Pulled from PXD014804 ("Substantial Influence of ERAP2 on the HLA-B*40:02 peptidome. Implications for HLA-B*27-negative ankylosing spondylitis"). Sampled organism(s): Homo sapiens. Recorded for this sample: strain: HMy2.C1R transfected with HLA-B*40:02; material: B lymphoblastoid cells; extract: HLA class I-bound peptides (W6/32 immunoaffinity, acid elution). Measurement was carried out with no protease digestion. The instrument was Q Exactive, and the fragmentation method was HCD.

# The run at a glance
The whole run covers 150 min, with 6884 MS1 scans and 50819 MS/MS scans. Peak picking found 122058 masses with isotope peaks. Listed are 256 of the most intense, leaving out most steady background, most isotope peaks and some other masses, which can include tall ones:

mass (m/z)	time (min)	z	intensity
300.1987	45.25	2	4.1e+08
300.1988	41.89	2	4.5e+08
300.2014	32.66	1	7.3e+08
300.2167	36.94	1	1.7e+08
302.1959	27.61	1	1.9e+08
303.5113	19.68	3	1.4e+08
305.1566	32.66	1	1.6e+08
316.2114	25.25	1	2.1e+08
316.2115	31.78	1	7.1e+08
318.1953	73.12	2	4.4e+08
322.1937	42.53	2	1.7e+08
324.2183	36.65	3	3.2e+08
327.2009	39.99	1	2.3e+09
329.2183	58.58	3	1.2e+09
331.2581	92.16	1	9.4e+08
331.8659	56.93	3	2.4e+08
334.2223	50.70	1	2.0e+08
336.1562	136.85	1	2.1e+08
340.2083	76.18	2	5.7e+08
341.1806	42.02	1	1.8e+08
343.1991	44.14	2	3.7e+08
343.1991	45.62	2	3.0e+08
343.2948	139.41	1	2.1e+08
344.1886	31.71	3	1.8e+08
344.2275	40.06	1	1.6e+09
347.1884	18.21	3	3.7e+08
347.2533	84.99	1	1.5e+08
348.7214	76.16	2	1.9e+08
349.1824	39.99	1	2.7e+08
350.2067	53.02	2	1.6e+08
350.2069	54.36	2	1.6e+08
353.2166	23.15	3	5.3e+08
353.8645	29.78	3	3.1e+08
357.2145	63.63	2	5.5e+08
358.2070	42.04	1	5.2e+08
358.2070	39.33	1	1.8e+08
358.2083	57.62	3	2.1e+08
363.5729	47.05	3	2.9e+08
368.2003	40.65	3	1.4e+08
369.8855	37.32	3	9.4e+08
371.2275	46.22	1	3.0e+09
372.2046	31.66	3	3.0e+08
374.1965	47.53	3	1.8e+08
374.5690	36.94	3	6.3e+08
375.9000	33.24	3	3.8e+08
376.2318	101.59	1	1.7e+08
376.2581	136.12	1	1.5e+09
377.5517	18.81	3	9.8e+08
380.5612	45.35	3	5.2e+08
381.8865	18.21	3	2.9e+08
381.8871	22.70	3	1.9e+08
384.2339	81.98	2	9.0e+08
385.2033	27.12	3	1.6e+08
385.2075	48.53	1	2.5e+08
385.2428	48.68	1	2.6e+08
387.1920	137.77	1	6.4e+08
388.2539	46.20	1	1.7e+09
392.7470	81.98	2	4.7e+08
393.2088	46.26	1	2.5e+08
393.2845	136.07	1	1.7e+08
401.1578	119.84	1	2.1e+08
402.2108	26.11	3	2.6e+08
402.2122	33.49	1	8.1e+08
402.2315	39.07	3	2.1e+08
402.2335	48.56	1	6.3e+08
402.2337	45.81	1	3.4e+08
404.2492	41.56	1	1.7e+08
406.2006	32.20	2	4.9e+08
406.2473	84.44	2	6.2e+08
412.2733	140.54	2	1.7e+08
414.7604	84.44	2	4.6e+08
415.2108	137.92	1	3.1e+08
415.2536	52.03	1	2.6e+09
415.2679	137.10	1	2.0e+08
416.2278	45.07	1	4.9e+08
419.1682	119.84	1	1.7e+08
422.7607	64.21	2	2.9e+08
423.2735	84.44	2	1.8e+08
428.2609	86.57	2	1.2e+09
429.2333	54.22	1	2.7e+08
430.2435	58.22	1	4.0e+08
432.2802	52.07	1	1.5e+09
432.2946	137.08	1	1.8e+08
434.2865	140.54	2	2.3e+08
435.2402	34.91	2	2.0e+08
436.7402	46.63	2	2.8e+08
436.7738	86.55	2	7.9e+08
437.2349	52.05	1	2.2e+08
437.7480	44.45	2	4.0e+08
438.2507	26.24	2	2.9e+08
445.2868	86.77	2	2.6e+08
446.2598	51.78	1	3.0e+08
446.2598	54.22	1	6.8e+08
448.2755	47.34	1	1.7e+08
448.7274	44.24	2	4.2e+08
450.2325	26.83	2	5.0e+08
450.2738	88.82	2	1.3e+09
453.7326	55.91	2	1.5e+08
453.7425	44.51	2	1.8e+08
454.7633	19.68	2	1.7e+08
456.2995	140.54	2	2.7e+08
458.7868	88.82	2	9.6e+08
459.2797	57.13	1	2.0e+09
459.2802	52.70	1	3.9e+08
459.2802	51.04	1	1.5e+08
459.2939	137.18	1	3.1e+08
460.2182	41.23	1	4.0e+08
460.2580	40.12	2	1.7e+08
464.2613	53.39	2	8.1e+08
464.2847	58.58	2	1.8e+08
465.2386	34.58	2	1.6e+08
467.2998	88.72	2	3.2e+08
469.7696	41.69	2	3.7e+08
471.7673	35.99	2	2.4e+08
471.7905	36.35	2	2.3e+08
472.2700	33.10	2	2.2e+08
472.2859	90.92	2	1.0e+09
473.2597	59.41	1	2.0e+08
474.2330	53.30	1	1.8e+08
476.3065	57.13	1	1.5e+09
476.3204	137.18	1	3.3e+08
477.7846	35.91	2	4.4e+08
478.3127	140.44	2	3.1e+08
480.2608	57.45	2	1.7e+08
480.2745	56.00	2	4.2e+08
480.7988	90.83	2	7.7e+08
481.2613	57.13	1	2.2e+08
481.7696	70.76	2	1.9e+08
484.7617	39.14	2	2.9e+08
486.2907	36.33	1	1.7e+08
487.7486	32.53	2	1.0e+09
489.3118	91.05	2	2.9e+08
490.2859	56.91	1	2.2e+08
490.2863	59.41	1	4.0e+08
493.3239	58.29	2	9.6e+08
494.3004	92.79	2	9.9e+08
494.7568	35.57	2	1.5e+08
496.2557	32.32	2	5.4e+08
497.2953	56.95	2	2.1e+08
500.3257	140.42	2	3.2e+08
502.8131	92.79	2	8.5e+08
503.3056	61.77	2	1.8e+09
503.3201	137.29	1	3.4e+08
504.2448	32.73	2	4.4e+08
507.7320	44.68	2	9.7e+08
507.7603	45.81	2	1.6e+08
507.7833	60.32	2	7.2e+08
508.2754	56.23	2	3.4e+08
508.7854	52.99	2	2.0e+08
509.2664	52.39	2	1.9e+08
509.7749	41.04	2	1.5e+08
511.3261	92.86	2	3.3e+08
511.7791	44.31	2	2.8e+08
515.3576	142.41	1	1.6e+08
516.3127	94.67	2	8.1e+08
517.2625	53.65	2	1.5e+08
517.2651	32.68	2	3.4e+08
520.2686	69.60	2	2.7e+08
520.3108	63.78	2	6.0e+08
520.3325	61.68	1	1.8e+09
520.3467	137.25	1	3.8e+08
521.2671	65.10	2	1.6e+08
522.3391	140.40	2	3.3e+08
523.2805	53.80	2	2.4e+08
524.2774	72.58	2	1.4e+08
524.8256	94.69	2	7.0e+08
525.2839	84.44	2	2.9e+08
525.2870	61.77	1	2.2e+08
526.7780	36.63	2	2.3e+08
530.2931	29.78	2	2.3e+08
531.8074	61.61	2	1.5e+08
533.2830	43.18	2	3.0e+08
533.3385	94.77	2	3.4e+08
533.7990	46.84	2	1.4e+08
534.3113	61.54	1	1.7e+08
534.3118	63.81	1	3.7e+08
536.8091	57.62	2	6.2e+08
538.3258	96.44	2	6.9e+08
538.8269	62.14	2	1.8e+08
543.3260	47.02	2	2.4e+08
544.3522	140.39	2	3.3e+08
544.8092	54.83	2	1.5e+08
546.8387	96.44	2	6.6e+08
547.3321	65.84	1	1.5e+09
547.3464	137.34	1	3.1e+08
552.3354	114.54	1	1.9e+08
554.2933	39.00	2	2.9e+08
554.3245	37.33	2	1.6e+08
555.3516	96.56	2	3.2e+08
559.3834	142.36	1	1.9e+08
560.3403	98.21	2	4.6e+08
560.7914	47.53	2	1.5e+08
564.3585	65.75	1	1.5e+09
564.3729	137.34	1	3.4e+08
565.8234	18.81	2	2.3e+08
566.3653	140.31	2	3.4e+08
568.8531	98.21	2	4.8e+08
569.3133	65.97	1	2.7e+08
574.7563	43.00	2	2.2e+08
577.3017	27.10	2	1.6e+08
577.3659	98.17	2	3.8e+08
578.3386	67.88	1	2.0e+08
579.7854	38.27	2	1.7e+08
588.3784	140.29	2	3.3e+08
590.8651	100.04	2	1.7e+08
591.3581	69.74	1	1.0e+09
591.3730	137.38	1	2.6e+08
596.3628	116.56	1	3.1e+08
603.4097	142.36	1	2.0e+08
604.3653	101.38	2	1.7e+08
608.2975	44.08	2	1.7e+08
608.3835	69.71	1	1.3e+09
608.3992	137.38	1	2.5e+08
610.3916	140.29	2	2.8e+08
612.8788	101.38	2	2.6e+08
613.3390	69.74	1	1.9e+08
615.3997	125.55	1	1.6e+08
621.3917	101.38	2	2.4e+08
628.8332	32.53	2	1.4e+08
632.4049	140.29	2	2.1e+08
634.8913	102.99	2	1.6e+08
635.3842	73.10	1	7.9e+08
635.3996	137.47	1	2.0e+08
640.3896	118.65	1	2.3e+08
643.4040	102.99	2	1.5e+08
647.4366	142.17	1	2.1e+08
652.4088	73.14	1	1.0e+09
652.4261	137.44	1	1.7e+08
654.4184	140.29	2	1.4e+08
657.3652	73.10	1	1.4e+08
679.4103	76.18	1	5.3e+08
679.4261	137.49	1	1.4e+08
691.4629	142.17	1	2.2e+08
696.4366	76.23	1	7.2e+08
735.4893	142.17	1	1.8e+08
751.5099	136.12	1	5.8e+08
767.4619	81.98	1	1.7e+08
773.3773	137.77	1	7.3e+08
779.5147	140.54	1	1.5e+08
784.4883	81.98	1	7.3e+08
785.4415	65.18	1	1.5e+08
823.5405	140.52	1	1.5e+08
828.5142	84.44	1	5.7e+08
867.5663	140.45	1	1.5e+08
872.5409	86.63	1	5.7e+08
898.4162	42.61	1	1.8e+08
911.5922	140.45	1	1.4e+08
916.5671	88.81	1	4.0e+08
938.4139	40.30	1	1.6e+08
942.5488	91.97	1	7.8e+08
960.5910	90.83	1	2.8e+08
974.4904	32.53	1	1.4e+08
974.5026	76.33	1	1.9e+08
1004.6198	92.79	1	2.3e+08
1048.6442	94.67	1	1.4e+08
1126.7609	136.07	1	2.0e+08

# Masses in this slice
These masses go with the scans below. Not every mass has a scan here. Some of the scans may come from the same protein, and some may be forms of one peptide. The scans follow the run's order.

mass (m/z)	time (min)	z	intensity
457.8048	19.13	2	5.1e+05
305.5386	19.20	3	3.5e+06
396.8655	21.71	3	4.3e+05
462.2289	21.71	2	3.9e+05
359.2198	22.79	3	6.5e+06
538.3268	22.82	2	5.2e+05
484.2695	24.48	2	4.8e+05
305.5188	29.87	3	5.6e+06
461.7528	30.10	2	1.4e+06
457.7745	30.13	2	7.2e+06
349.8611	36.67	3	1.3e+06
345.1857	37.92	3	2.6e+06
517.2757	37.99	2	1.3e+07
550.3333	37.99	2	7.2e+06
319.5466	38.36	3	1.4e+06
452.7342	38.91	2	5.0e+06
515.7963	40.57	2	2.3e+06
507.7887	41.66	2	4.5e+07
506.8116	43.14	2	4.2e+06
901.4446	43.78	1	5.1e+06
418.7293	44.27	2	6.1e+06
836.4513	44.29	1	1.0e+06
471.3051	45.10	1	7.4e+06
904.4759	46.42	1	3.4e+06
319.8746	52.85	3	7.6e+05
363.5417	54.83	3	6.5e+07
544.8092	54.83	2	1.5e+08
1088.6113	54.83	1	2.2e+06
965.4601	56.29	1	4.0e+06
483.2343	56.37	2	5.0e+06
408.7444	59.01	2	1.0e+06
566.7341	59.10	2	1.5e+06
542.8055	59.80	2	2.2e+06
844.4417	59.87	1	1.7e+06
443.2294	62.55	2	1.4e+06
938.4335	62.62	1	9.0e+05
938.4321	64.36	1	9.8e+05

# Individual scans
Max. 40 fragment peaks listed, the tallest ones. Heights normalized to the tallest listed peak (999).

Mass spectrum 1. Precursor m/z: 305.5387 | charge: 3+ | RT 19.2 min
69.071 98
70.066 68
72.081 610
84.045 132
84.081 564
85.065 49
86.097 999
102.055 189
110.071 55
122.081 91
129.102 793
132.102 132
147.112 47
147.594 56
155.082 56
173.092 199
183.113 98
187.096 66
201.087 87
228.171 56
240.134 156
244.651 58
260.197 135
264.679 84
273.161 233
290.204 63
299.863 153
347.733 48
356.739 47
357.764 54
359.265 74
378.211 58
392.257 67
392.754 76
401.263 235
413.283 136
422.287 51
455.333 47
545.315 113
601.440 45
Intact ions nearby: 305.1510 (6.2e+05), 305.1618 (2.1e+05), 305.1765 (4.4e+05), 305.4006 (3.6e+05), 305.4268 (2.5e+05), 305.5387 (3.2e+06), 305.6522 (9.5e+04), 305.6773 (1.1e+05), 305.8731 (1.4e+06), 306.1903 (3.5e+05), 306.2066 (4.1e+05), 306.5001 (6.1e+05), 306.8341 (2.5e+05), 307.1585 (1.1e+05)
Peptide call: AEKKVVKI (confidence 0.85)
From: SAP domain-containing ribonucleoprotein (SARNP, P82979)
Annotation:
mz,ion
72.081,V immonium
84.045,E-H2O immonium
84.081,K-NH3 immonium
86.097,L/I immonium
102.055,E immonium
132.102,y1+
173.092,a2+
201.087,b2+
228.171,internal-KV
260.197,y2+
299.863,precursor-NH3+++
357.764,y6++
359.265,y3+
392.257,b7++
413.283,y7-H2O++
422.287,y7++
455.333,internal-KKVV

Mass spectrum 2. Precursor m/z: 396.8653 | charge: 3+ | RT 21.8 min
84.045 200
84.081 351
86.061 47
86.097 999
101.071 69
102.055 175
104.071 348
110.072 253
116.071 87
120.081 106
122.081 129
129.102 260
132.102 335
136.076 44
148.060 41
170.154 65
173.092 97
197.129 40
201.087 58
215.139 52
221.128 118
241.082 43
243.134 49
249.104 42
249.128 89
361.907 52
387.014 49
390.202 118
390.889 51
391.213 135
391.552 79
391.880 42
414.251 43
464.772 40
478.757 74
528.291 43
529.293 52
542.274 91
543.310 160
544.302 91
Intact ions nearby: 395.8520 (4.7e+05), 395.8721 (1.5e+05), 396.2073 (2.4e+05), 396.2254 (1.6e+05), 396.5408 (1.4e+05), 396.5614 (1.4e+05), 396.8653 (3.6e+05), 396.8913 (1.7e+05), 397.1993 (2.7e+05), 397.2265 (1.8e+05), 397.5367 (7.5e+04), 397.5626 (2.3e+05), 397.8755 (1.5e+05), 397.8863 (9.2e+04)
Peptide call: no reliable match

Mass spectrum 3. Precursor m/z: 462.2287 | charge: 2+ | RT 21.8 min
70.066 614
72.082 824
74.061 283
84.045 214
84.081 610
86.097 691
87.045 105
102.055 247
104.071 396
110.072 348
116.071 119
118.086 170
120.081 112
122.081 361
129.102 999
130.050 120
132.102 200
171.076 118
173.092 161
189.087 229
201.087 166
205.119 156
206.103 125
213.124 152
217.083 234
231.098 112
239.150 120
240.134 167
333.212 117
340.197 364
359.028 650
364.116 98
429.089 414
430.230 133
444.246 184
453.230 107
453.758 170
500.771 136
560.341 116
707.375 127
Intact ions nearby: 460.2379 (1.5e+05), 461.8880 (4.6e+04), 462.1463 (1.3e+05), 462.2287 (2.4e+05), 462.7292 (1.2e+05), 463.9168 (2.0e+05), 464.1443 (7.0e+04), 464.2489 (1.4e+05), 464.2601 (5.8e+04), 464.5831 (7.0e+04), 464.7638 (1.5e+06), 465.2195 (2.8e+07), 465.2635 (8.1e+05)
Peptide call: TDM(ox)VQKSV (confidence 0.99)
From: Clathrin interactor 1 (CLINT1, Q14677)
Annotation:
mz,ion
72.082,V immonium
74.061,a1+
84.045,Q-NH3 immonium
84.081,K-NH3 immonium
118.086,y1+
189.087,a2+
205.119,y2+
217.083,b2+
333.212,y3+
364.116,b3+
430.230,precursor-CH4SO++
444.246,y4-NH3+
453.230,precursor-H2O++
560.341,y5+
707.375,y6+

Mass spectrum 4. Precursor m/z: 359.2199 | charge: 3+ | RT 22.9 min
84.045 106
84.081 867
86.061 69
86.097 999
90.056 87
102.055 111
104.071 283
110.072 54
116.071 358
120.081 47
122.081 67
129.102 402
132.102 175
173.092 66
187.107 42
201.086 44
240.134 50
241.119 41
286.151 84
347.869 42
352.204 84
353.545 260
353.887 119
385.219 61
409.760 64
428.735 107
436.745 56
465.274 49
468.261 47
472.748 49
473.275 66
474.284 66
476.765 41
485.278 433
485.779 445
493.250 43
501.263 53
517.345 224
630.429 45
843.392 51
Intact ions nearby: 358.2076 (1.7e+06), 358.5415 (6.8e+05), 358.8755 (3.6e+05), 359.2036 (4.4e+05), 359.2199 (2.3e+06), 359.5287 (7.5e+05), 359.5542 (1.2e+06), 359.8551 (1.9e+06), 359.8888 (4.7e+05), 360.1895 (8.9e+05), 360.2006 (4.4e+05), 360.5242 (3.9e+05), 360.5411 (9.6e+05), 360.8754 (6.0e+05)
Peptide call: KESTITRKL (confidence 0.99)
From: Fatty acid-binding protein 5 (FABP5, Q01469) (or a close relative)
Annotation:
mz,ion
84.045,E-H2O immonium
84.081,K-NH3 immonium
86.097,L/I immonium
102.055,E immonium
132.102,y1+
173.092,b3++
240.134,b2-H2O+
241.119,b2-NH3+
353.545,precursor-NH3+++
409.760,y7++
465.274,y8-H2O++
474.284,y8++
517.345,y4+
630.429,y5+

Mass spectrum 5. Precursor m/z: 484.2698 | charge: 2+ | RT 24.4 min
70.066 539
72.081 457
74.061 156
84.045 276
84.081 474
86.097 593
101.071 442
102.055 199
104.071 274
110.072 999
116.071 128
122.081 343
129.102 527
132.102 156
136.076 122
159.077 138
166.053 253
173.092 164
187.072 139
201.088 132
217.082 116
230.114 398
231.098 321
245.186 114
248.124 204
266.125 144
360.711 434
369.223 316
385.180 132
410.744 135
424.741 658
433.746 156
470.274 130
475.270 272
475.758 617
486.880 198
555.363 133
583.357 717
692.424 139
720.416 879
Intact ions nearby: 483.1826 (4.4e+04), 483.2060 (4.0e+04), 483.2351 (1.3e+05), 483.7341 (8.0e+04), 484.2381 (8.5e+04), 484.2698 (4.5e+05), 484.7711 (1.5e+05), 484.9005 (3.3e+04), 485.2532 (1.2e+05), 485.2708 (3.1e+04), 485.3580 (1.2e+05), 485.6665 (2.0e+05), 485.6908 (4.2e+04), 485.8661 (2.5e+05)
Peptide call: RDVVLHQT (confidence 0.95)
From: KICSTOR complex protein ITFG2 (ITFG2, Q969R8)
Annotation:
mz,ion
72.081,V immonium
74.061,T immonium
84.045,Q-NH3 immonium
86.097,L/I immonium
101.071,Q immonium
102.055,y1-H2O+
110.072,H immonium
230.114,y2-H2O+
231.098,y2-NH3+
248.124,y2+
266.125,internal-HQ
360.711,b6++
385.180,y3+
424.741,b7++
470.274,b4+
475.758,precursor-NH3++
555.363,a5+
583.357,b5+
692.424,a6+
720.416,b6+

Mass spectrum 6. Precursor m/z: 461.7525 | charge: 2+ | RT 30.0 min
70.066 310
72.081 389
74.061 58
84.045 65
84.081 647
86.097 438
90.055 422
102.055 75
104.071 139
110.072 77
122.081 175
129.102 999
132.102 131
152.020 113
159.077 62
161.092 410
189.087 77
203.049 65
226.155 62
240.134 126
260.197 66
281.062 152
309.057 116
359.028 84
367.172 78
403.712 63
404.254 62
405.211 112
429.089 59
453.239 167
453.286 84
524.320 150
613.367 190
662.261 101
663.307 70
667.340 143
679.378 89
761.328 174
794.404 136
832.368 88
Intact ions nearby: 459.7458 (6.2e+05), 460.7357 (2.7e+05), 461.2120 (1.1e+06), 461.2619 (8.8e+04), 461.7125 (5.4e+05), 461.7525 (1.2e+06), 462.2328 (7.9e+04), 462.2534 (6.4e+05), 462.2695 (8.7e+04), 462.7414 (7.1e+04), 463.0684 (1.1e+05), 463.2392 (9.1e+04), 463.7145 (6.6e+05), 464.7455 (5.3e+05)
Peptide call: KDFQGSKL (confidence 0.80); alternatively KQENYKL (confidence 0.20)
From: RNA-binding protein EWS (EWSR1, Q01844), if the peptide is right
Annotation (first sequence):
mz,ion
84.045,Q-NH3 immonium
84.081,K-NH3 immonium
86.097,L/I immonium
132.102,y1+
260.197,y2+
404.254,y4+
453.239,precursor-NH3++
663.307,b6+
679.378,y6+
794.404,y7+

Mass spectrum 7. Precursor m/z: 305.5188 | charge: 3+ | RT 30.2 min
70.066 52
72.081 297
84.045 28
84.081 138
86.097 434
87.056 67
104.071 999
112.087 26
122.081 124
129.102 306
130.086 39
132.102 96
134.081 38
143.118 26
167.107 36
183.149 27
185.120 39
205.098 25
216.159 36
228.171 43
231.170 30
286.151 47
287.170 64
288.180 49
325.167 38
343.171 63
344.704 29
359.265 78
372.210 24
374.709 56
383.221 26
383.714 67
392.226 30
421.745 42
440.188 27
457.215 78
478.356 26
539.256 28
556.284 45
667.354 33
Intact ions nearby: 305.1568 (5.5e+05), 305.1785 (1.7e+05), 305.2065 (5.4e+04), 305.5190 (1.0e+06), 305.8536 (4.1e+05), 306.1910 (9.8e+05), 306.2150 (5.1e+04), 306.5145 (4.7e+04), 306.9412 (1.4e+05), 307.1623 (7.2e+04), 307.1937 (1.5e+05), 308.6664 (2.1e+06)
Peptide call: REGNVKVL (confidence 0.99)
From: Ankyrin repeat and SOCS box protein 3 (ASB3, Q9Y575)
Annotation:
mz,ion
72.081,V immonium
84.045,E-H2O immonium
84.081,K-NH3 immonium
86.097,L/I immonium
87.056,N immonium
112.087,R-NH3 immonium
132.102,y1+
231.170,y2+
286.151,b2+
343.171,b3+
359.265,y3+
383.221,b7-H2O++
383.714,b7-NH3++
392.226,b7++
440.188,b4-NH3+
457.215,b4+
539.256,b5-NH3+
556.284,b5+
667.354,b6-NH3+

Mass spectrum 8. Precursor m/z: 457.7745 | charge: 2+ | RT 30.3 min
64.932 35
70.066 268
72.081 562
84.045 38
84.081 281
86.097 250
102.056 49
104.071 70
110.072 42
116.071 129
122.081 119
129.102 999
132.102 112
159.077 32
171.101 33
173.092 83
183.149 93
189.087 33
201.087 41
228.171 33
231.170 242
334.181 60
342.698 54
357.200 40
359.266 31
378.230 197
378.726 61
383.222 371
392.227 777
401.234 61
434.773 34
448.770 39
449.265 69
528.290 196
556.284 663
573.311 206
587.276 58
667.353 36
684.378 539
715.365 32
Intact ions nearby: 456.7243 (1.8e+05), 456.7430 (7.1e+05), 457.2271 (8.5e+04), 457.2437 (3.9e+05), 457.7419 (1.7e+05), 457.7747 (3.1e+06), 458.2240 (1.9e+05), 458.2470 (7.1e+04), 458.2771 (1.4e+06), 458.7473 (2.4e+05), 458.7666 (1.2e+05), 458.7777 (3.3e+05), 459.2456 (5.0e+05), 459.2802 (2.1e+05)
Same neutral mass as scan 7, in a different charge state and at about the same time. Recurring here: scan 7's b5+, b7++, y1+, y2+ and y3+.
Peptide call: REGNVKVL (confidence 0.85)
From: Ankyrin repeat and SOCS box protein 3 (ASB3, Q9Y575)
Annotation:
mz,ion
72.081,V immonium
84.045,E-H2O immonium
84.081,K-NH3 immonium
86.097,L/I immonium
102.056,E immonium
132.102,y1+
228.171,internal-VK
231.170,y2+
334.181,b6-NH3++
359.266,y3+
383.222,b7-H2O++
392.227,b7++
448.770,precursor-H2O++
449.265,precursor-NH3++
528.290,a5+
556.284,b5+
667.353,b6-NH3+
684.378,b6+

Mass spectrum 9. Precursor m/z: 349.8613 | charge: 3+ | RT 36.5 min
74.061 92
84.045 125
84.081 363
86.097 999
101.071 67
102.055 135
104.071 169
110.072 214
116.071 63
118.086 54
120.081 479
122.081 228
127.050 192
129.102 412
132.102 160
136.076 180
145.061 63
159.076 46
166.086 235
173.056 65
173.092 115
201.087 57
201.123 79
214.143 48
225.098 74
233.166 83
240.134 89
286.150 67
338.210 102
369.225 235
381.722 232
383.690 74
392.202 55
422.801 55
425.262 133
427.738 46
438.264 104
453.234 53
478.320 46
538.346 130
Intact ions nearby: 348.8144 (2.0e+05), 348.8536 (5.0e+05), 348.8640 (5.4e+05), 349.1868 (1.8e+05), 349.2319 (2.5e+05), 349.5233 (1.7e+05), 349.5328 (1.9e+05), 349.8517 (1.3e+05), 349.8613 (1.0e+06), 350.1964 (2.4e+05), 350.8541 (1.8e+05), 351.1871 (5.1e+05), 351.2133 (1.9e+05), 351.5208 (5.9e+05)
Peptide call: GDLSHIHRL (confidence 0.99)
From: Protection of telomeres protein 1 (POT1, Q9NUX5)
Annotation:
mz,ion
86.097,L/I immonium
110.072,H immonium
132.102,y1+
145.061,a2+
173.056,b2+
338.210,y5++
381.722,y6++
425.262,y3+
438.264,y7++
538.346,y4+

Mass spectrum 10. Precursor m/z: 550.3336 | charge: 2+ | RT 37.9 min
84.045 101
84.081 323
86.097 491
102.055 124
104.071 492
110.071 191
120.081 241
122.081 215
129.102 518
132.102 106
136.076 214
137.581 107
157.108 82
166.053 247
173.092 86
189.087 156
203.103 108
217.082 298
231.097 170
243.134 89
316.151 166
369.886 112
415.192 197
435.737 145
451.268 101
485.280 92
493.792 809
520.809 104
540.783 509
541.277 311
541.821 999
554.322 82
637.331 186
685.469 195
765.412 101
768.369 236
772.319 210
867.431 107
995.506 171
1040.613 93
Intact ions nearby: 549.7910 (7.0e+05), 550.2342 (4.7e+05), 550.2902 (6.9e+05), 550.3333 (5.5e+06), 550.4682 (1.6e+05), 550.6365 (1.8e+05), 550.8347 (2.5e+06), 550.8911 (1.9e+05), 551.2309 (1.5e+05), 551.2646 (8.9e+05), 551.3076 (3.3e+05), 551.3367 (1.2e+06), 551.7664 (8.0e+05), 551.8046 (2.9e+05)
Peptide call: REEKRVLGL (confidence 0.80)
From: Small nuclear ribonucleoprotein-associated proteins B and B' (SNRPB, P14678) (or a close relative), if the peptide is right
Annotation:
mz,ion
84.045,E-H2O immonium
84.081,K-NH3 immonium
86.097,L/I immonium
102.055,E immonium
132.102,y1+
415.192,b3+
541.821,precursor-NH3++
685.469,y6+

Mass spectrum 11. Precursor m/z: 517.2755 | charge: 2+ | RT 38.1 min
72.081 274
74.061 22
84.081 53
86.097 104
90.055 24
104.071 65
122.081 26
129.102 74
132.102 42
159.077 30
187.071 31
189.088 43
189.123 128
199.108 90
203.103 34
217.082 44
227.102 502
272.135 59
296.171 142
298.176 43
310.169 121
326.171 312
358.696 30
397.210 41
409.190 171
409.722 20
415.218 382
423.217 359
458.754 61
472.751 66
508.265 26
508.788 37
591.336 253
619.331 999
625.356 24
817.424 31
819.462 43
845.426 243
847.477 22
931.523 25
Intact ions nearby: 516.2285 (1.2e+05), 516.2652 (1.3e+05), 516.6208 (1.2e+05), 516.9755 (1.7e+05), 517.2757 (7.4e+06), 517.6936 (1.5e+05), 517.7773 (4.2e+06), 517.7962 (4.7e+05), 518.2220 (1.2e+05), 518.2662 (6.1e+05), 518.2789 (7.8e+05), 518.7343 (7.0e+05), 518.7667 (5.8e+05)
Peptide call: RDHPLPEVA (confidence 0.99)
From: Cytochrome c oxidase subunit 4 isoform 1, mitochondrial (COX4I1, P13073)
Annotation:
mz,ion
72.081,V immonium
86.097,L/I immonium
90.055,y1+
189.123,y2+
199.108,internal-PE-CO
227.102,internal-PE
272.135,b2+
310.169,b5++
326.171,internal-PEV
358.696,b6++
397.210,y4-H2O+
409.190,b3+
415.218,y4+
423.217,b7++
472.751,b8++
508.265,precursor-H2O++
591.336,a5+
619.331,b5+
625.356,y6+
845.426,b7+

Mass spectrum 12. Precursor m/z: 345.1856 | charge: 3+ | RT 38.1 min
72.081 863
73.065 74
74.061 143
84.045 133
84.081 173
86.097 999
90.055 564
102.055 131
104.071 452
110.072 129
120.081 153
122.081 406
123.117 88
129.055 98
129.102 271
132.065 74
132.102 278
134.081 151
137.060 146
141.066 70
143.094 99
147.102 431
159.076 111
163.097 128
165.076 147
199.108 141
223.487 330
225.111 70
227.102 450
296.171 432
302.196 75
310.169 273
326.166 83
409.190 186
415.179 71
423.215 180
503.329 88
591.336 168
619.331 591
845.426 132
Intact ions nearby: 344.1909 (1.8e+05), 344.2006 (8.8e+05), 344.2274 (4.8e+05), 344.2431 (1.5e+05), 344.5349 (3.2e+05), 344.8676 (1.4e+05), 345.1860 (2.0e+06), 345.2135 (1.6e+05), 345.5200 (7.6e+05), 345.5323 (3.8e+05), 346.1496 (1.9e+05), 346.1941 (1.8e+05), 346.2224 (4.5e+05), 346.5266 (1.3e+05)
The same neutral mass as scan 11, in a different charge state and at about the same time. Shared peaks include that scan's b3+, b5+, b5++, b7+, b7++ and y1+.
Peptide call: RDHPLPEVA (confidence 0.98)
From: Cytochrome c oxidase subunit 4 isoform 1, mitochondrial (COX4I1, P13073)
Annotation:
mz,ion
72.081,V immonium
84.045,E-H2O immonium
86.097,L/I immonium
90.055,y1+
102.055,E immonium
110.072,H immonium
199.108,internal-PE-CO
227.102,internal-PE
310.169,b5++
409.190,b3+
423.215,b7++
591.336,a5+
619.331,b5+
845.426,b7+

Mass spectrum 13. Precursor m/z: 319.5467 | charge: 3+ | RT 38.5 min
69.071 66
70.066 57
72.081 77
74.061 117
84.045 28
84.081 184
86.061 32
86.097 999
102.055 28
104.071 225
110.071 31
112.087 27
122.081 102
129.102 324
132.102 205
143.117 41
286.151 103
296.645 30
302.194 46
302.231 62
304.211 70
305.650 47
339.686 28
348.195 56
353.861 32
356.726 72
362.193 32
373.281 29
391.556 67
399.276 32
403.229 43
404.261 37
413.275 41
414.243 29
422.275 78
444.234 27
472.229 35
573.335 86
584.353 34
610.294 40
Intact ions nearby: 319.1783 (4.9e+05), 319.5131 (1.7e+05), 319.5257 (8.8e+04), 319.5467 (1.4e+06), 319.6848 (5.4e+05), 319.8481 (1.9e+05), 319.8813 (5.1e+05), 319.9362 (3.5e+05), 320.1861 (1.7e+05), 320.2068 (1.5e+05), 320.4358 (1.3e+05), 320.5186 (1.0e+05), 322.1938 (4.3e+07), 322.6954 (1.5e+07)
Peptide call: REKGIKLL (confidence 0.99)
From: Spectrin alpha chain, non-erythrocytic 1 (SPTAN1, Q13813)
Annotation:
mz,ion
84.045,E-H2O immonium
84.081,K-NH3 immonium
86.097,L/I immonium
102.055,E immonium
112.087,R-NH3 immonium
132.102,y1+
286.151,b2+
356.726,b6++
373.281,y3+
404.261,b7-H2O++
414.243,b3+
584.353,b5+

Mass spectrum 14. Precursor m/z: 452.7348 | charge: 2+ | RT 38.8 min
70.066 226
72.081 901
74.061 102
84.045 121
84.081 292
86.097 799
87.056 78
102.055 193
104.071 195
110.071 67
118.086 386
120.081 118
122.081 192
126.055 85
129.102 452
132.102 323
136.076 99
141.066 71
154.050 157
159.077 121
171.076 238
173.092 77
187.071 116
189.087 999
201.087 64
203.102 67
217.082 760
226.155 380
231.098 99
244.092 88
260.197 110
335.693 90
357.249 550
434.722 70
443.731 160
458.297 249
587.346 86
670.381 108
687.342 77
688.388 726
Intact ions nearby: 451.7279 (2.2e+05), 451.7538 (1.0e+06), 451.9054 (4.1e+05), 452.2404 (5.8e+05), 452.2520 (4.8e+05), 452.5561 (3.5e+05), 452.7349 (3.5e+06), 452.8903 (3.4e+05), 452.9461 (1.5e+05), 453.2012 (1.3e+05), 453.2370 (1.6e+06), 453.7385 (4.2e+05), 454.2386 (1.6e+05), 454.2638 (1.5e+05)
Peptide call: SETETPKL (confidence 0.99)
From: Chromodomain-helicase-DNA-binding protein 4 (CHD4, Q14839)
Annotation:
mz,ion
70.066,P immonium
74.061,T immonium
84.045,E-H2O immonium
84.081,K-NH3 immonium
86.097,L/I immonium
102.055,E immonium
132.102,y1+
189.087,a2+
203.102,internal-ET-CO
217.082,b2+
226.155,internal-PK
231.098,internal-ET
260.197,y2+
335.693,y6-H2O++
357.249,y3+
443.731,precursor-H2O++
458.297,y4+
587.346,y5+
670.381,y6-H2O+
688.388,y6+

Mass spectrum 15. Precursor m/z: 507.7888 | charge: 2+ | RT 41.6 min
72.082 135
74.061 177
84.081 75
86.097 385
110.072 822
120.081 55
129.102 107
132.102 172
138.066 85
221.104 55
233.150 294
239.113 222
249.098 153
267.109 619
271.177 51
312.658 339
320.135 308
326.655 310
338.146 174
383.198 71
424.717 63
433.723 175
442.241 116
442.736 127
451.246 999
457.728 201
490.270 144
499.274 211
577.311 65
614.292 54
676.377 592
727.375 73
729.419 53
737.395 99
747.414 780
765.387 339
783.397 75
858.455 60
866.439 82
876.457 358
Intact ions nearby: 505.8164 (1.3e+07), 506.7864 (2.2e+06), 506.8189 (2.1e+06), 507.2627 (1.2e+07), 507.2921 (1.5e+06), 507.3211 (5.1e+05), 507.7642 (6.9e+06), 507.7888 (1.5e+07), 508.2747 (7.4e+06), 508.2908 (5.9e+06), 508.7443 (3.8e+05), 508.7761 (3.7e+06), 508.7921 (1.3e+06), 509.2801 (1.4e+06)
Peptide call: EREQALRL (confidence 0.60); alternatively REQEAIRL (confidence 0.15)
Annotation (first sequence):
mz,ion
86.097,L/I immonium
132.102,y1+
271.177,y2-NH3+
433.723,b7-NH3++
442.241,b7++
499.274,precursor-NH3++
614.292,b5+
727.375,b6+
729.419,y6+

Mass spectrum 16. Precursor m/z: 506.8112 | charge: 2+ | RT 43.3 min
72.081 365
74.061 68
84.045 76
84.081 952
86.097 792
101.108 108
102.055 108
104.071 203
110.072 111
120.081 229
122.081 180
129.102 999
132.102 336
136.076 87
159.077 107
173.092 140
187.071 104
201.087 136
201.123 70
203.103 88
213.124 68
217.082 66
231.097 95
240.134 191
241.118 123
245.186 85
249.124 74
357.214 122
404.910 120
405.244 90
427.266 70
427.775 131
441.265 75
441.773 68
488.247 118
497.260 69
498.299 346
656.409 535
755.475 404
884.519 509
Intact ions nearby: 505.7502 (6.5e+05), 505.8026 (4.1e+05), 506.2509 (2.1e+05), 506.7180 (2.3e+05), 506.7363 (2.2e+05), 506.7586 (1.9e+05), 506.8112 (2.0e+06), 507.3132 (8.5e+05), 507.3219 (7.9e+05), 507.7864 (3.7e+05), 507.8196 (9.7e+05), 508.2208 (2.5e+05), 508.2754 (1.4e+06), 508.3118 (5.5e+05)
Peptide call: KEVPRASLL (confidence 0.99)
From: PAX3- and PAX7-binding protein 1 (PAXBP1, Q9Y5B6)
Annotation:
mz,ion
72.081,V immonium
84.045,E-H2O immonium
84.081,K-NH3 immonium
86.097,L/I immonium
101.108,a1+
102.055,E immonium
132.102,y1+
159.077,internal-AS
201.123,internal-SL
240.134,b2-H2O+
241.118,b2-NH3+
245.186,y2+
357.214,b3+
441.265,b8++
498.299,precursor-NH3++
656.409,y6+
755.475,y7+
884.519,y8+

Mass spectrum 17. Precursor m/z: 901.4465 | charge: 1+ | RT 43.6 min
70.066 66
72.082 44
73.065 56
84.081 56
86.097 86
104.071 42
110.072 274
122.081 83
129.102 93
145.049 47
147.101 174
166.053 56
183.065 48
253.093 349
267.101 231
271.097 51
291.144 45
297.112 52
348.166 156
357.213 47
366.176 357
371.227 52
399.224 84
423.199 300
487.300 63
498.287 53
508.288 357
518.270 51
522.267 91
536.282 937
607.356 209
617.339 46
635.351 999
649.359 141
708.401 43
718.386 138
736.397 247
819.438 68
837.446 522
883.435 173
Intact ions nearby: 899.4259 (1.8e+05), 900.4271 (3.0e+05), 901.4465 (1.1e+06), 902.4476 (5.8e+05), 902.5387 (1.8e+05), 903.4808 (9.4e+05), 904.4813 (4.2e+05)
Peptide call: DGLHLVTM(ox) (confidence 0.75); alternatively HDIGIVTM(ox) (confidence 0.10)
Annotation (first sequence):
mz,ion
72.082,V immonium
86.097,L/I immonium
110.072,H immonium
166.053,y1+
267.101,y2+
423.199,b4+
508.288,a5+
518.270,b5-H2O+
536.282,b5+
607.356,a6+
617.339,b6-H2O+
635.351,b6+
708.401,a7+
718.386,b7-H2O+
736.397,b7+
837.446,precursor-CH4SO+
883.435,precursor-H2O+

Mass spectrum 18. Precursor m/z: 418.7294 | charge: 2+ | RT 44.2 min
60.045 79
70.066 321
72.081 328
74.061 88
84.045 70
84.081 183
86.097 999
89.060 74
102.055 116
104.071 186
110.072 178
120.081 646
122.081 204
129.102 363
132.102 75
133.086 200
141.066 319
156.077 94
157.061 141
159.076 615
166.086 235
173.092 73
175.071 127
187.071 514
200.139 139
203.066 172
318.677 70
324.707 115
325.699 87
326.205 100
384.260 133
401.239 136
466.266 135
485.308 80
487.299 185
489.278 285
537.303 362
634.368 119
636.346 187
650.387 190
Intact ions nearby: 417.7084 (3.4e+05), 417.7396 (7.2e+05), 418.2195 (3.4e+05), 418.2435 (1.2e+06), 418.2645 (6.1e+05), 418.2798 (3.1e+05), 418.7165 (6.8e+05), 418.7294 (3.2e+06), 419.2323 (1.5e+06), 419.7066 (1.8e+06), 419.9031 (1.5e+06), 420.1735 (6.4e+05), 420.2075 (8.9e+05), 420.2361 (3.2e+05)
Peptide call: GEIAKATF (confidence 0.95)
From: Clathrin interactor 1 (CLINT1, Q14677)
Annotation:
mz,ion
74.061,T immonium
84.045,E-H2O immonium
84.081,K-NH3 immonium
86.097,L/I immonium
102.055,E immonium
120.081,F immonium
159.076,a2+
166.086,y1+
173.092,internal-AT
187.071,b2+
200.139,internal-AK
325.699,y6++
384.260,internal-IAKA
466.266,y4+
537.303,y5+
650.387,y6+

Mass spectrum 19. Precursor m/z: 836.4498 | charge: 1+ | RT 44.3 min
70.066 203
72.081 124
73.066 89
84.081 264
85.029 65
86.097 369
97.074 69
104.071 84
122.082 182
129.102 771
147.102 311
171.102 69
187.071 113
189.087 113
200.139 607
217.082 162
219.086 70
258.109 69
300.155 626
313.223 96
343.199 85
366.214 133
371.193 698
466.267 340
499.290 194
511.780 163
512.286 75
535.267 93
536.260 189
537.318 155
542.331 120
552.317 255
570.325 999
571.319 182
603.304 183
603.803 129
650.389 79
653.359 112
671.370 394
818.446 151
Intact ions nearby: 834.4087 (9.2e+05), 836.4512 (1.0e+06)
The same neutral mass as scan 18, in a different charge state and at about the same time. Shared peaks include that scan's b2+, y4+ and y6+.
Peptide call: GEIAKATF (confidence 0.99)
From: Clathrin interactor 1 (CLINT1, Q14677)
Annotation:
mz,ion
84.081,K-NH3 immonium
86.097,L/I immonium
187.071,b2+
200.139,internal-AK
300.155,b3+
313.223,internal-IAK
343.199,a4+
371.193,b4+
466.267,y4+
499.290,b5+
542.331,a6+
552.317,b6-H2O+
570.325,b6+
650.389,y6+
653.359,b7-H2O+
671.370,b7+
818.446,precursor-H2O+

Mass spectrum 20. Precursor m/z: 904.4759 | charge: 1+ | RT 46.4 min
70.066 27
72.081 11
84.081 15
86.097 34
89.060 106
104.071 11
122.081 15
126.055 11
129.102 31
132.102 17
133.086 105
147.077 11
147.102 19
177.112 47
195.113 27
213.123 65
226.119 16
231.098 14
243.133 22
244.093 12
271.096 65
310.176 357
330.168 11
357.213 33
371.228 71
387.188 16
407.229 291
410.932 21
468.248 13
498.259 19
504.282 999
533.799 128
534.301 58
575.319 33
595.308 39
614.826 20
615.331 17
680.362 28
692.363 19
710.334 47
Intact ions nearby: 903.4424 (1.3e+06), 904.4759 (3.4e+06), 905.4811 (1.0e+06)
Peptide call: TEVAPPPPP (confidence 0.99)
From: Chromodomain-helicase-DNA-binding protein 4 (CHD4, Q14839)
Annotation:
mz,ion
70.066,P immonium
72.081,V immonium
195.113,y2-H2O+
213.123,y2+
231.098,b2+
310.176,y3+
330.168,b3+
407.229,y4+
498.259,b5+
504.282,y5+
575.319,y6+
595.308,b6+
692.363,b7+

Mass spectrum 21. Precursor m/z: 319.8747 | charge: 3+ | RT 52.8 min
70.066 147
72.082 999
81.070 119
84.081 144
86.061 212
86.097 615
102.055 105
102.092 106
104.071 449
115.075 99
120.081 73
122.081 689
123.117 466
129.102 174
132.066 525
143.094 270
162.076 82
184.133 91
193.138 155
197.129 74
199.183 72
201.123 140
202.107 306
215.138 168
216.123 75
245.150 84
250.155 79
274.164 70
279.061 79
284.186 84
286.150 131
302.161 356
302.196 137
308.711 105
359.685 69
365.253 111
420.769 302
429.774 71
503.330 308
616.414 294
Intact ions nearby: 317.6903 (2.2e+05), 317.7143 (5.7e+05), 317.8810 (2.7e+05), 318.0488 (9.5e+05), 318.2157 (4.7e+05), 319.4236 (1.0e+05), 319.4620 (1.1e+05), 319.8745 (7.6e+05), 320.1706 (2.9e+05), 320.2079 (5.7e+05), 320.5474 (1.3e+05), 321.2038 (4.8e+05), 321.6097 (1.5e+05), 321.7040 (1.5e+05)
Peptide call: VELLSRKL (confidence 0.99)
From: E3 ubiquitin-protein ligase BRE1A (RNF20, Q5VTR2)
Annotation:
mz,ion
72.082,V immonium
84.081,K-NH3 immonium
86.097,L/I immonium
102.055,E immonium
201.123,a2+
308.711,y5++
365.253,y6++
420.769,y7-H2O++
429.774,y7++
503.330,y4+
616.414,y5+

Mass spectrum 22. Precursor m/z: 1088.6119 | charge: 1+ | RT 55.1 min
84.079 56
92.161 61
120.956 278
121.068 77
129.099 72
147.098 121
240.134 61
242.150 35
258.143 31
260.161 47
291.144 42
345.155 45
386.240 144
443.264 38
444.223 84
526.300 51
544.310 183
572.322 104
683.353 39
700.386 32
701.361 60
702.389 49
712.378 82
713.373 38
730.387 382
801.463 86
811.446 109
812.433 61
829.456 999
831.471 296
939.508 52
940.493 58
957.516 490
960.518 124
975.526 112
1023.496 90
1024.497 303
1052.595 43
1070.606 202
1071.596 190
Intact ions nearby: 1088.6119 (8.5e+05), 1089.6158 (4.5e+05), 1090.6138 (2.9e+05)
Peptide call: KEKGTWVQL (confidence 0.99)
From: Large ribosomal subunit protein eL21 (RPL21, P46778)
Annotation:
mz,ion
242.150,y2-H2O+
258.143,b2+
260.161,y2+
345.155,internal-GTW
386.240,b3+
443.264,b4+
444.223,internal-GTWV
526.300,b5-H2O+
544.310,b5+
702.389,a6+
712.378,b6-H2O+
730.387,b6+
801.463,a7+
811.446,b7-H2O+
812.433,b7-NH3+
829.456,b7+
831.471,y7+
939.508,b8-H2O+
940.493,b8-NH3+
957.516,b8+
960.518,y8+
1070.606,precursor-H2O+

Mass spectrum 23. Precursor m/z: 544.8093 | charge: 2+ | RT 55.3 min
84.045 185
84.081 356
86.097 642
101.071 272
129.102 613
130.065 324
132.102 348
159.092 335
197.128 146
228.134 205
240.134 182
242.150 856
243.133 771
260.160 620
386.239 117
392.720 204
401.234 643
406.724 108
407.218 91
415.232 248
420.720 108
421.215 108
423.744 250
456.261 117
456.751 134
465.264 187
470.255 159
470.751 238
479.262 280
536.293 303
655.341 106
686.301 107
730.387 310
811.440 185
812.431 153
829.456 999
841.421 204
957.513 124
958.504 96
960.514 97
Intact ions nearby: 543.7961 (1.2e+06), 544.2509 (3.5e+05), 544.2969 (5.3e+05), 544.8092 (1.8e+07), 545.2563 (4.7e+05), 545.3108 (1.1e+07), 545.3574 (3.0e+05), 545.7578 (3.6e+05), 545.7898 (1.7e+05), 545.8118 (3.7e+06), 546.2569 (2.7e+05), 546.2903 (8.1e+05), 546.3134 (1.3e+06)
The same neutral mass as scan 22, at another charge and at about the same time. The peaks in common include that scan's b3+, b6+, b7+, b8+, y2+ and y8+.
Peptide call: KEKGTWVQL (confidence 0.99)
From: Large ribosomal subunit protein eL21 (RPL21, P46778)
Annotation:
mz,ion
84.045,E-H2O immonium
84.081,K-NH3 immonium
86.097,L/I immonium
101.071,Q immonium
132.102,y1+
159.092,W immonium
228.134,internal-VQ
240.134,b2-H2O+
242.150,y2-H2O+
243.133,y2-NH3+
260.160,y2+
386.239,b3+
415.232,b7++
470.255,b8-H2O++
470.751,b8-NH3++
479.262,b8++
536.293,precursor-NH3++
730.387,b6+
811.440,b7-H2O+
812.431,b7-NH3+
829.456,b7+
957.513,b8+
960.514,y8+

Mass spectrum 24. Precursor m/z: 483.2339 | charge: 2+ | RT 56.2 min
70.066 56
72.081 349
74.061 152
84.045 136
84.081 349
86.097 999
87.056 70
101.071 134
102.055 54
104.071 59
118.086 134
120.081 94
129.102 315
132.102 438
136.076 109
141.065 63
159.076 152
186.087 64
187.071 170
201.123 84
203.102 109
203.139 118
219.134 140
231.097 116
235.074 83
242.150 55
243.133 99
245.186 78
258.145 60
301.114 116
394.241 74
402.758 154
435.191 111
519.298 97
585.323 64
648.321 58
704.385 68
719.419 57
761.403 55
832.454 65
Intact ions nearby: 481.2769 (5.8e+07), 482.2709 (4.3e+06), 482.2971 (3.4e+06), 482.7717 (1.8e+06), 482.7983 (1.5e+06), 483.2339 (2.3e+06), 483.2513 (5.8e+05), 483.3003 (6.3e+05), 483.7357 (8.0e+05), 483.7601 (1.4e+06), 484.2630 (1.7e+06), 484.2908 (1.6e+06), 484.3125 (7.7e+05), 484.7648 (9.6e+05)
Peptide call: GENLVSM(ox)TV (confidence 0.98)
From: Small nuclear ribonucleoprotein-associated proteins B and B' (SNRPB, P14678) (or a close relative)
Annotation:
mz,ion
72.081,V immonium
74.061,T immonium
84.045,E-H2O immonium
86.097,L/I immonium
87.056,N immonium
102.055,E immonium
118.086,y1+
159.076,a2+
187.071,b2+
201.123,y2-H2O+
219.134,y2+
301.114,b3+
435.191,y4-H2O+

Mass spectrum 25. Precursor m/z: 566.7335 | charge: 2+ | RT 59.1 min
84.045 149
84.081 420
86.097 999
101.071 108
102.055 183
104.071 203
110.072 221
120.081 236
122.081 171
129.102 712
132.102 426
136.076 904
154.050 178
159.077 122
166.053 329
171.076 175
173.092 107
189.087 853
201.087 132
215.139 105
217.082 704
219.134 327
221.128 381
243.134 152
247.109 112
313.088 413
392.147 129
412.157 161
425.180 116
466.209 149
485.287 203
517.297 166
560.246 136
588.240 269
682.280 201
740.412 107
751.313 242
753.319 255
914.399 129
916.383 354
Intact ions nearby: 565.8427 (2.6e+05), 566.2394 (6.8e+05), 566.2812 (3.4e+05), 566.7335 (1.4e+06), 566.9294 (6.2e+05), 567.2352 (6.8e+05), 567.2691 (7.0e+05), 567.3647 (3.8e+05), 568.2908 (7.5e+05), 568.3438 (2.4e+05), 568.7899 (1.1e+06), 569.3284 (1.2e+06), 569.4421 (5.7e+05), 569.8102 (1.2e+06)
Peptide call: SEYADTHYF (confidence 0.99)
From: Cytokine-dependent hematopoietic cell linker (CLNK, Q7Z7G1)
Annotation:
mz,ion
84.045,E-H2O immonium
102.055,E immonium
110.072,H immonium
120.081,F immonium
136.076,Y immonium
189.087,a2+
217.082,b2+
425.180,internal-ADTH
466.209,y3+
682.280,y5+
753.319,y6+
916.383,y7+

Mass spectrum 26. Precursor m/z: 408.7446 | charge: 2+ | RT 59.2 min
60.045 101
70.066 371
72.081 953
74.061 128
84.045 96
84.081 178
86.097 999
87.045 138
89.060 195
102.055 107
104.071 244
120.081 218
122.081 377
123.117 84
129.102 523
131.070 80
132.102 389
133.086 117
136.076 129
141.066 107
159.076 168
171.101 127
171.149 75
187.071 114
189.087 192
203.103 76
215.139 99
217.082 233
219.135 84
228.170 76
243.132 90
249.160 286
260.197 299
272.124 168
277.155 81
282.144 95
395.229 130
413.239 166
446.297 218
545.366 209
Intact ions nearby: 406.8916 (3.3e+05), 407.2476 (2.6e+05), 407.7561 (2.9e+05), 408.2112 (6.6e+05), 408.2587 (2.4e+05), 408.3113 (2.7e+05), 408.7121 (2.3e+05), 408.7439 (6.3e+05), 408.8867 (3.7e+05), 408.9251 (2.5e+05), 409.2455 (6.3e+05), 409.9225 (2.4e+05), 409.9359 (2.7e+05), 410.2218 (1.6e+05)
Peptide call: GDVVSVKL (confidence 0.75)
From: TSC22 domain family protein 3 (TSC22D3, Q99576), if the peptide is right
Annotation:
mz,ion
60.045,S immonium
72.081,V immonium
84.081,K-NH3 immonium
86.097,L/I immonium
132.102,y1+
215.139,y4-NH3++
260.197,y2+
272.124,b3+
446.297,y4+
545.366,y5+

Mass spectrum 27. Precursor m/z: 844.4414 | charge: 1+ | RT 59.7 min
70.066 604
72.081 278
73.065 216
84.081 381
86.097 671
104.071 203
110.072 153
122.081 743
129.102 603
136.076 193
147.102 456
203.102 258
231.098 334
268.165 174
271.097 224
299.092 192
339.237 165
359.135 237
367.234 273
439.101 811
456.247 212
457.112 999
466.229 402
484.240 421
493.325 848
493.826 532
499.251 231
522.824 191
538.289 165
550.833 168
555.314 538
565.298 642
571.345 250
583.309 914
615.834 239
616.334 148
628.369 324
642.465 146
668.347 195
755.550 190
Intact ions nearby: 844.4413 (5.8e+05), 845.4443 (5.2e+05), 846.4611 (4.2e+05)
Peptide call: SEGPLVGSV (confidence 0.99)
From: CDP-diacylglycerol--inositol 3-phosphatidyltransferase (CDIPT, O14735)
Annotation:
mz,ion
70.066,P immonium
72.081,V immonium
86.097,L/I immonium
268.165,internal-GPL
367.234,internal-GPLV
456.247,a5+
466.229,b5-H2O+
484.240,b5+
555.314,a6+
565.298,b6-H2O+
571.345,y6+
583.309,b6+
628.369,y7+

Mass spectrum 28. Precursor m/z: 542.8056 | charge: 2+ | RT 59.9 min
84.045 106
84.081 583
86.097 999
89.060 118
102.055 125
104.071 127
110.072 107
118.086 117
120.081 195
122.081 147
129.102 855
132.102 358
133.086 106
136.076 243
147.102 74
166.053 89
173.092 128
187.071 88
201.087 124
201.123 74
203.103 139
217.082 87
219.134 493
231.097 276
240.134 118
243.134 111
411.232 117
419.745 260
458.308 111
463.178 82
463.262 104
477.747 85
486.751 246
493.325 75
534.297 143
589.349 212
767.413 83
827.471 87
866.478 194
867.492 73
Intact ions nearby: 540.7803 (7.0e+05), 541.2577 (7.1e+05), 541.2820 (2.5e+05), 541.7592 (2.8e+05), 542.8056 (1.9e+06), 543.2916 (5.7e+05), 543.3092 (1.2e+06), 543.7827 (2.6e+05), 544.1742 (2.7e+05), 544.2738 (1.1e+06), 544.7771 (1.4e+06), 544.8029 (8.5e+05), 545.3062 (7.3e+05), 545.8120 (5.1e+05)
Peptide call: KEFKAYVSL (confidence 0.99)
From: Chromodomain-helicase-DNA-binding protein 4 (CHD4, Q14839) (or a close relative)
Annotation:
mz,ion
84.045,E-H2O immonium
84.081,K-NH3 immonium
86.097,L/I immonium
102.055,E immonium
120.081,F immonium
132.102,y1+
136.076,Y immonium
201.123,y2-H2O+
219.134,y2+
240.134,b2-H2O+
534.297,precursor-NH3++
767.413,b6+
827.471,y7+
866.478,b7+

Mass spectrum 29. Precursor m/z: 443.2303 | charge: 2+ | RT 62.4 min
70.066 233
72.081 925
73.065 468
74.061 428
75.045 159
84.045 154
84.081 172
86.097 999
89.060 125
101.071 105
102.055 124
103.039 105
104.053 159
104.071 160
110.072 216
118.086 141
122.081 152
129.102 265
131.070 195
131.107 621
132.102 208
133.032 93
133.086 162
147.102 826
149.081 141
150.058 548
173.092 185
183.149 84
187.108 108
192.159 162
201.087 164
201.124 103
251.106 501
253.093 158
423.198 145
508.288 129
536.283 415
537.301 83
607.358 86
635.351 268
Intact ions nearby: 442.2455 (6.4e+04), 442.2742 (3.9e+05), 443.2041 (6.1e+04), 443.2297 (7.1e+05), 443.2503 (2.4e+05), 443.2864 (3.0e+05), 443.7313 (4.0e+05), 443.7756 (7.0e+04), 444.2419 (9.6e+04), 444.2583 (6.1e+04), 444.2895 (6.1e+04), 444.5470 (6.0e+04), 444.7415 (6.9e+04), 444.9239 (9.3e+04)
Peptide call: HDIGIVTM (confidence 0.90); alternatively DGLHLVTM (confidence 0.05)
From: Adenosine deaminase 2 (ADA2, Q9NZK5)
Annotation (first sequence):
mz,ion
72.081,V immonium
74.061,T immonium
86.097,L/I immonium
104.053,M immonium
110.072,H immonium
150.058,y1+
201.124,internal-VT
251.106,y2+
253.093,b2+
423.198,b4+
508.288,a5+
536.283,b5+
607.358,a6+
635.351,b6+

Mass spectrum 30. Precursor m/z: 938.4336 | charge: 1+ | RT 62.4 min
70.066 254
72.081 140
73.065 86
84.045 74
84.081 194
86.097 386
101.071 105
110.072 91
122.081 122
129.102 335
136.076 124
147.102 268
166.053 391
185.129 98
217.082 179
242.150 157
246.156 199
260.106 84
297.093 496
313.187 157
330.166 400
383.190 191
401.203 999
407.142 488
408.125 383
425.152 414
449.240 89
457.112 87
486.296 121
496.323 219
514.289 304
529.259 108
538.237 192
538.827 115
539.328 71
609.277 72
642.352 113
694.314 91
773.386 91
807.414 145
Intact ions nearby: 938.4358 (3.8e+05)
Peptide call: SEIAIQMM(ox) (confidence 0.99)
From: Prosaposin (PSAP, P07602)
Annotation:
mz,ion
84.045,E-H2O immonium
86.097,L/I immonium
101.071,Q immonium
166.053,y1+
185.129,internal-IA
217.082,b2+
242.150,internal-IQ
260.106,internal-QM
297.093,y2+
313.187,internal-AIQ
330.166,b3+
383.190,b4-H2O+
401.203,b4+
407.142,y3-H2O+
425.152,y3+
486.296,a5+
514.289,b5+
538.237,y4+
609.277,y5+
773.386,b7+

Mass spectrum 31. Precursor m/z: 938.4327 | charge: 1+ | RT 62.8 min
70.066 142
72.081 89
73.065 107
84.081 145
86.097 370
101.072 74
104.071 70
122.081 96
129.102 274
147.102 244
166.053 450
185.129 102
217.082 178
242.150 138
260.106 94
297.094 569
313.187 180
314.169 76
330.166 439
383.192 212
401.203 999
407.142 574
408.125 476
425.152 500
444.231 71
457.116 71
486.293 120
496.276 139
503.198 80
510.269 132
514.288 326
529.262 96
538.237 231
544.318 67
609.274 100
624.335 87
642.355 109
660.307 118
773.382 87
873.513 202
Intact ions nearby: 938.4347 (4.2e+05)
Same precursor as scan 30 and at about the same time. The peaks in common include that scan's b4+, b5+, b7+, y1+, y2+, y3+, y4+ and y5+.
Peptide call: SEIAIQMM(ox) (confidence 0.99)
From: Prosaposin (PSAP, P07602)
Annotation:
mz,ion
86.097,L/I immonium
101.072,Q immonium
166.053,y1+
185.129,internal-IA
217.082,b2+
242.150,internal-IQ
260.106,internal-QM
297.094,y2+
313.187,internal-AIQ
314.169,internal-EIA
330.166,b3+
383.192,b4-H2O+
401.203,b4+
407.142,y3-H2O+
425.152,y3+
444.231,internal-AIQM
486.293,a5+
496.276,b5-H2O+
514.288,b5+
538.237,y4+
609.274,y5+
624.335,b6-H2O+
773.382,b7+

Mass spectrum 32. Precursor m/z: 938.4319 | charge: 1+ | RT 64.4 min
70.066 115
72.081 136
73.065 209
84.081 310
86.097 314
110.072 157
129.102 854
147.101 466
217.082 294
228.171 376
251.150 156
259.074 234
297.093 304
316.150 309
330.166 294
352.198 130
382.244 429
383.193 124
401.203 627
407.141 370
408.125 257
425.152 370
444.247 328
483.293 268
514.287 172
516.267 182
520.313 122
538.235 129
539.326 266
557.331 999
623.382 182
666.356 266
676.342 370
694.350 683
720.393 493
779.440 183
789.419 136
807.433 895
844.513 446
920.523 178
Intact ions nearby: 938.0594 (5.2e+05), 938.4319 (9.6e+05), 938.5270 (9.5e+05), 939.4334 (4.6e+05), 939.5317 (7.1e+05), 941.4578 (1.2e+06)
Same precursor as scan 31, but 2 min later. The peaks in common include that scan's b2+, b3+, b4+, b5+, y2+, y3+ and y4+.
Peptide call: SEIAIQMM(ox) (confidence 0.65); alternatively SEIAIQM(ox)M (confidence 0.35)
From: Prosaposin (PSAP, P07602)
Annotation (first sequence):
mz,ion
86.097,L/I immonium
217.082,b2+
297.093,y2+
330.166,b3+
383.193,b4-H2O+
401.203,b4+
407.141,y3-H2O+
425.152,y3+
514.287,b5+
538.235,y4+
Probably mixed in: AEALATHIL/1 at m/z 938.53, with y3+ 382.244, y4+ 483.293, b7+ 694.350, b8+ 807.433

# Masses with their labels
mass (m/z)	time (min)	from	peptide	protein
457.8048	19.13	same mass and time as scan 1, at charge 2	AEKKVVKI	SARNP
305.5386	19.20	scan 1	AEKKVVKI	SARNP
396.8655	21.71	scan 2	unknown	-
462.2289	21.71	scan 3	TDM(ox)VQKSV	CLINT1
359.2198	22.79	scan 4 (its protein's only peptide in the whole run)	KESTITRKL	FABP5 (or a close relative) (rests on one peptide)
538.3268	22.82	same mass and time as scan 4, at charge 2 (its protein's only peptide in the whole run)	KESTITRKL	FABP5 (or a close relative) (rests on one peptide)
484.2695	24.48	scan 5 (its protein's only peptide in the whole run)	RDVVLHQT	ITFG2 (rests on one peptide)
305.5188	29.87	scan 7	REGNVKVL	ASB3
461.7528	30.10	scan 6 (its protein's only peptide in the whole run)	KDFQGSKL (uncertain)	EWSR1, if the peptide is right (rests on one peptide)
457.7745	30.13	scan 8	REGNVKVL	ASB3
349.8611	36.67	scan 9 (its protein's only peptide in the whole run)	GDLSHIHRL	POT1 (rests on one peptide)
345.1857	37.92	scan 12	RDHPLPEVA	COX4I1
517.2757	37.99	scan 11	RDHPLPEVA	COX4I1
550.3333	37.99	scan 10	REEKRVLGL (uncertain)	SNRPB (or a close relative), if the peptide is right
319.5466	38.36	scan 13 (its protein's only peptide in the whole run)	REKGIKLL	SPTAN1 (rests on one peptide)
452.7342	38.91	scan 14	SETETPKL	CHD4
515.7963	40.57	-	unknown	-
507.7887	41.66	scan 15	EREQALRL (uncertain)	-
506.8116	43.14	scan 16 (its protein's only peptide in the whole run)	KEVPRASLL	PAXBP1 (rests on one peptide)
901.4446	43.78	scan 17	DGLHLVTM(ox) (uncertain)	-
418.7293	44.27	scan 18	GEIAKATF	CLINT1
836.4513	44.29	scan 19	GEIAKATF	CLINT1
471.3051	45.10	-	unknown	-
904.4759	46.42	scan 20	TEVAPPPPP	CHD4
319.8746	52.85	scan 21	VELLSRKL	RNF20
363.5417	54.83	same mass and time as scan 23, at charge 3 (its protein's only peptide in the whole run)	KEKGTWVQL	RPL21 (rests on one peptide)
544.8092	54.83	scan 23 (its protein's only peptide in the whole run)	KEKGTWVQL	RPL21 (rests on one peptide)
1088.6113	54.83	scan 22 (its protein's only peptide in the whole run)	KEKGTWVQL	RPL21 (rests on one peptide)
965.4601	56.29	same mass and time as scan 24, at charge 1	GENLVSM(ox)TV	SNRPB (or a close relative)
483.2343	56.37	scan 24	GENLVSM(ox)TV	SNRPB (or a close relative)
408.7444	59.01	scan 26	GDVVSVKL (uncertain)	TSC22D3, if the peptide is right
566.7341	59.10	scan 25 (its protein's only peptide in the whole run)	SEYADTHYF	CLNK (rests on one peptide)
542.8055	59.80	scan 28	KEFKAYVSL	CHD4 (or a close relative)
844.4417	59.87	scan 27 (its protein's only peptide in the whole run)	SEGPLVGSV	CDIPT (rests on one peptide)
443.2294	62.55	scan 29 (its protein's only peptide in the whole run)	HDIGIVTM	ADA2 (rests on one peptide)
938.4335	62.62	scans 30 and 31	SEIAIQMM(ox)	PSAP
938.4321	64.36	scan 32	SEIAIQMM(ox) (site uncertain)	PSAP

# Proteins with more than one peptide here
- Scans 3, 18 and 19: 2 peptides of Clathrin interactor 1 (CLINT1, Q14677). These scans cover residues 45-52 and 462-469 of its 625 residues.
- Scans 14, 20 and 28: 3 peptides of Chromodomain-helicase-DNA-binding protein 4 (CHD4, Q14839). These scans cover residues 44-51, 244-252 and 1454-1462 of its 1912 residues. 1 of the peptides could also come from a close relative.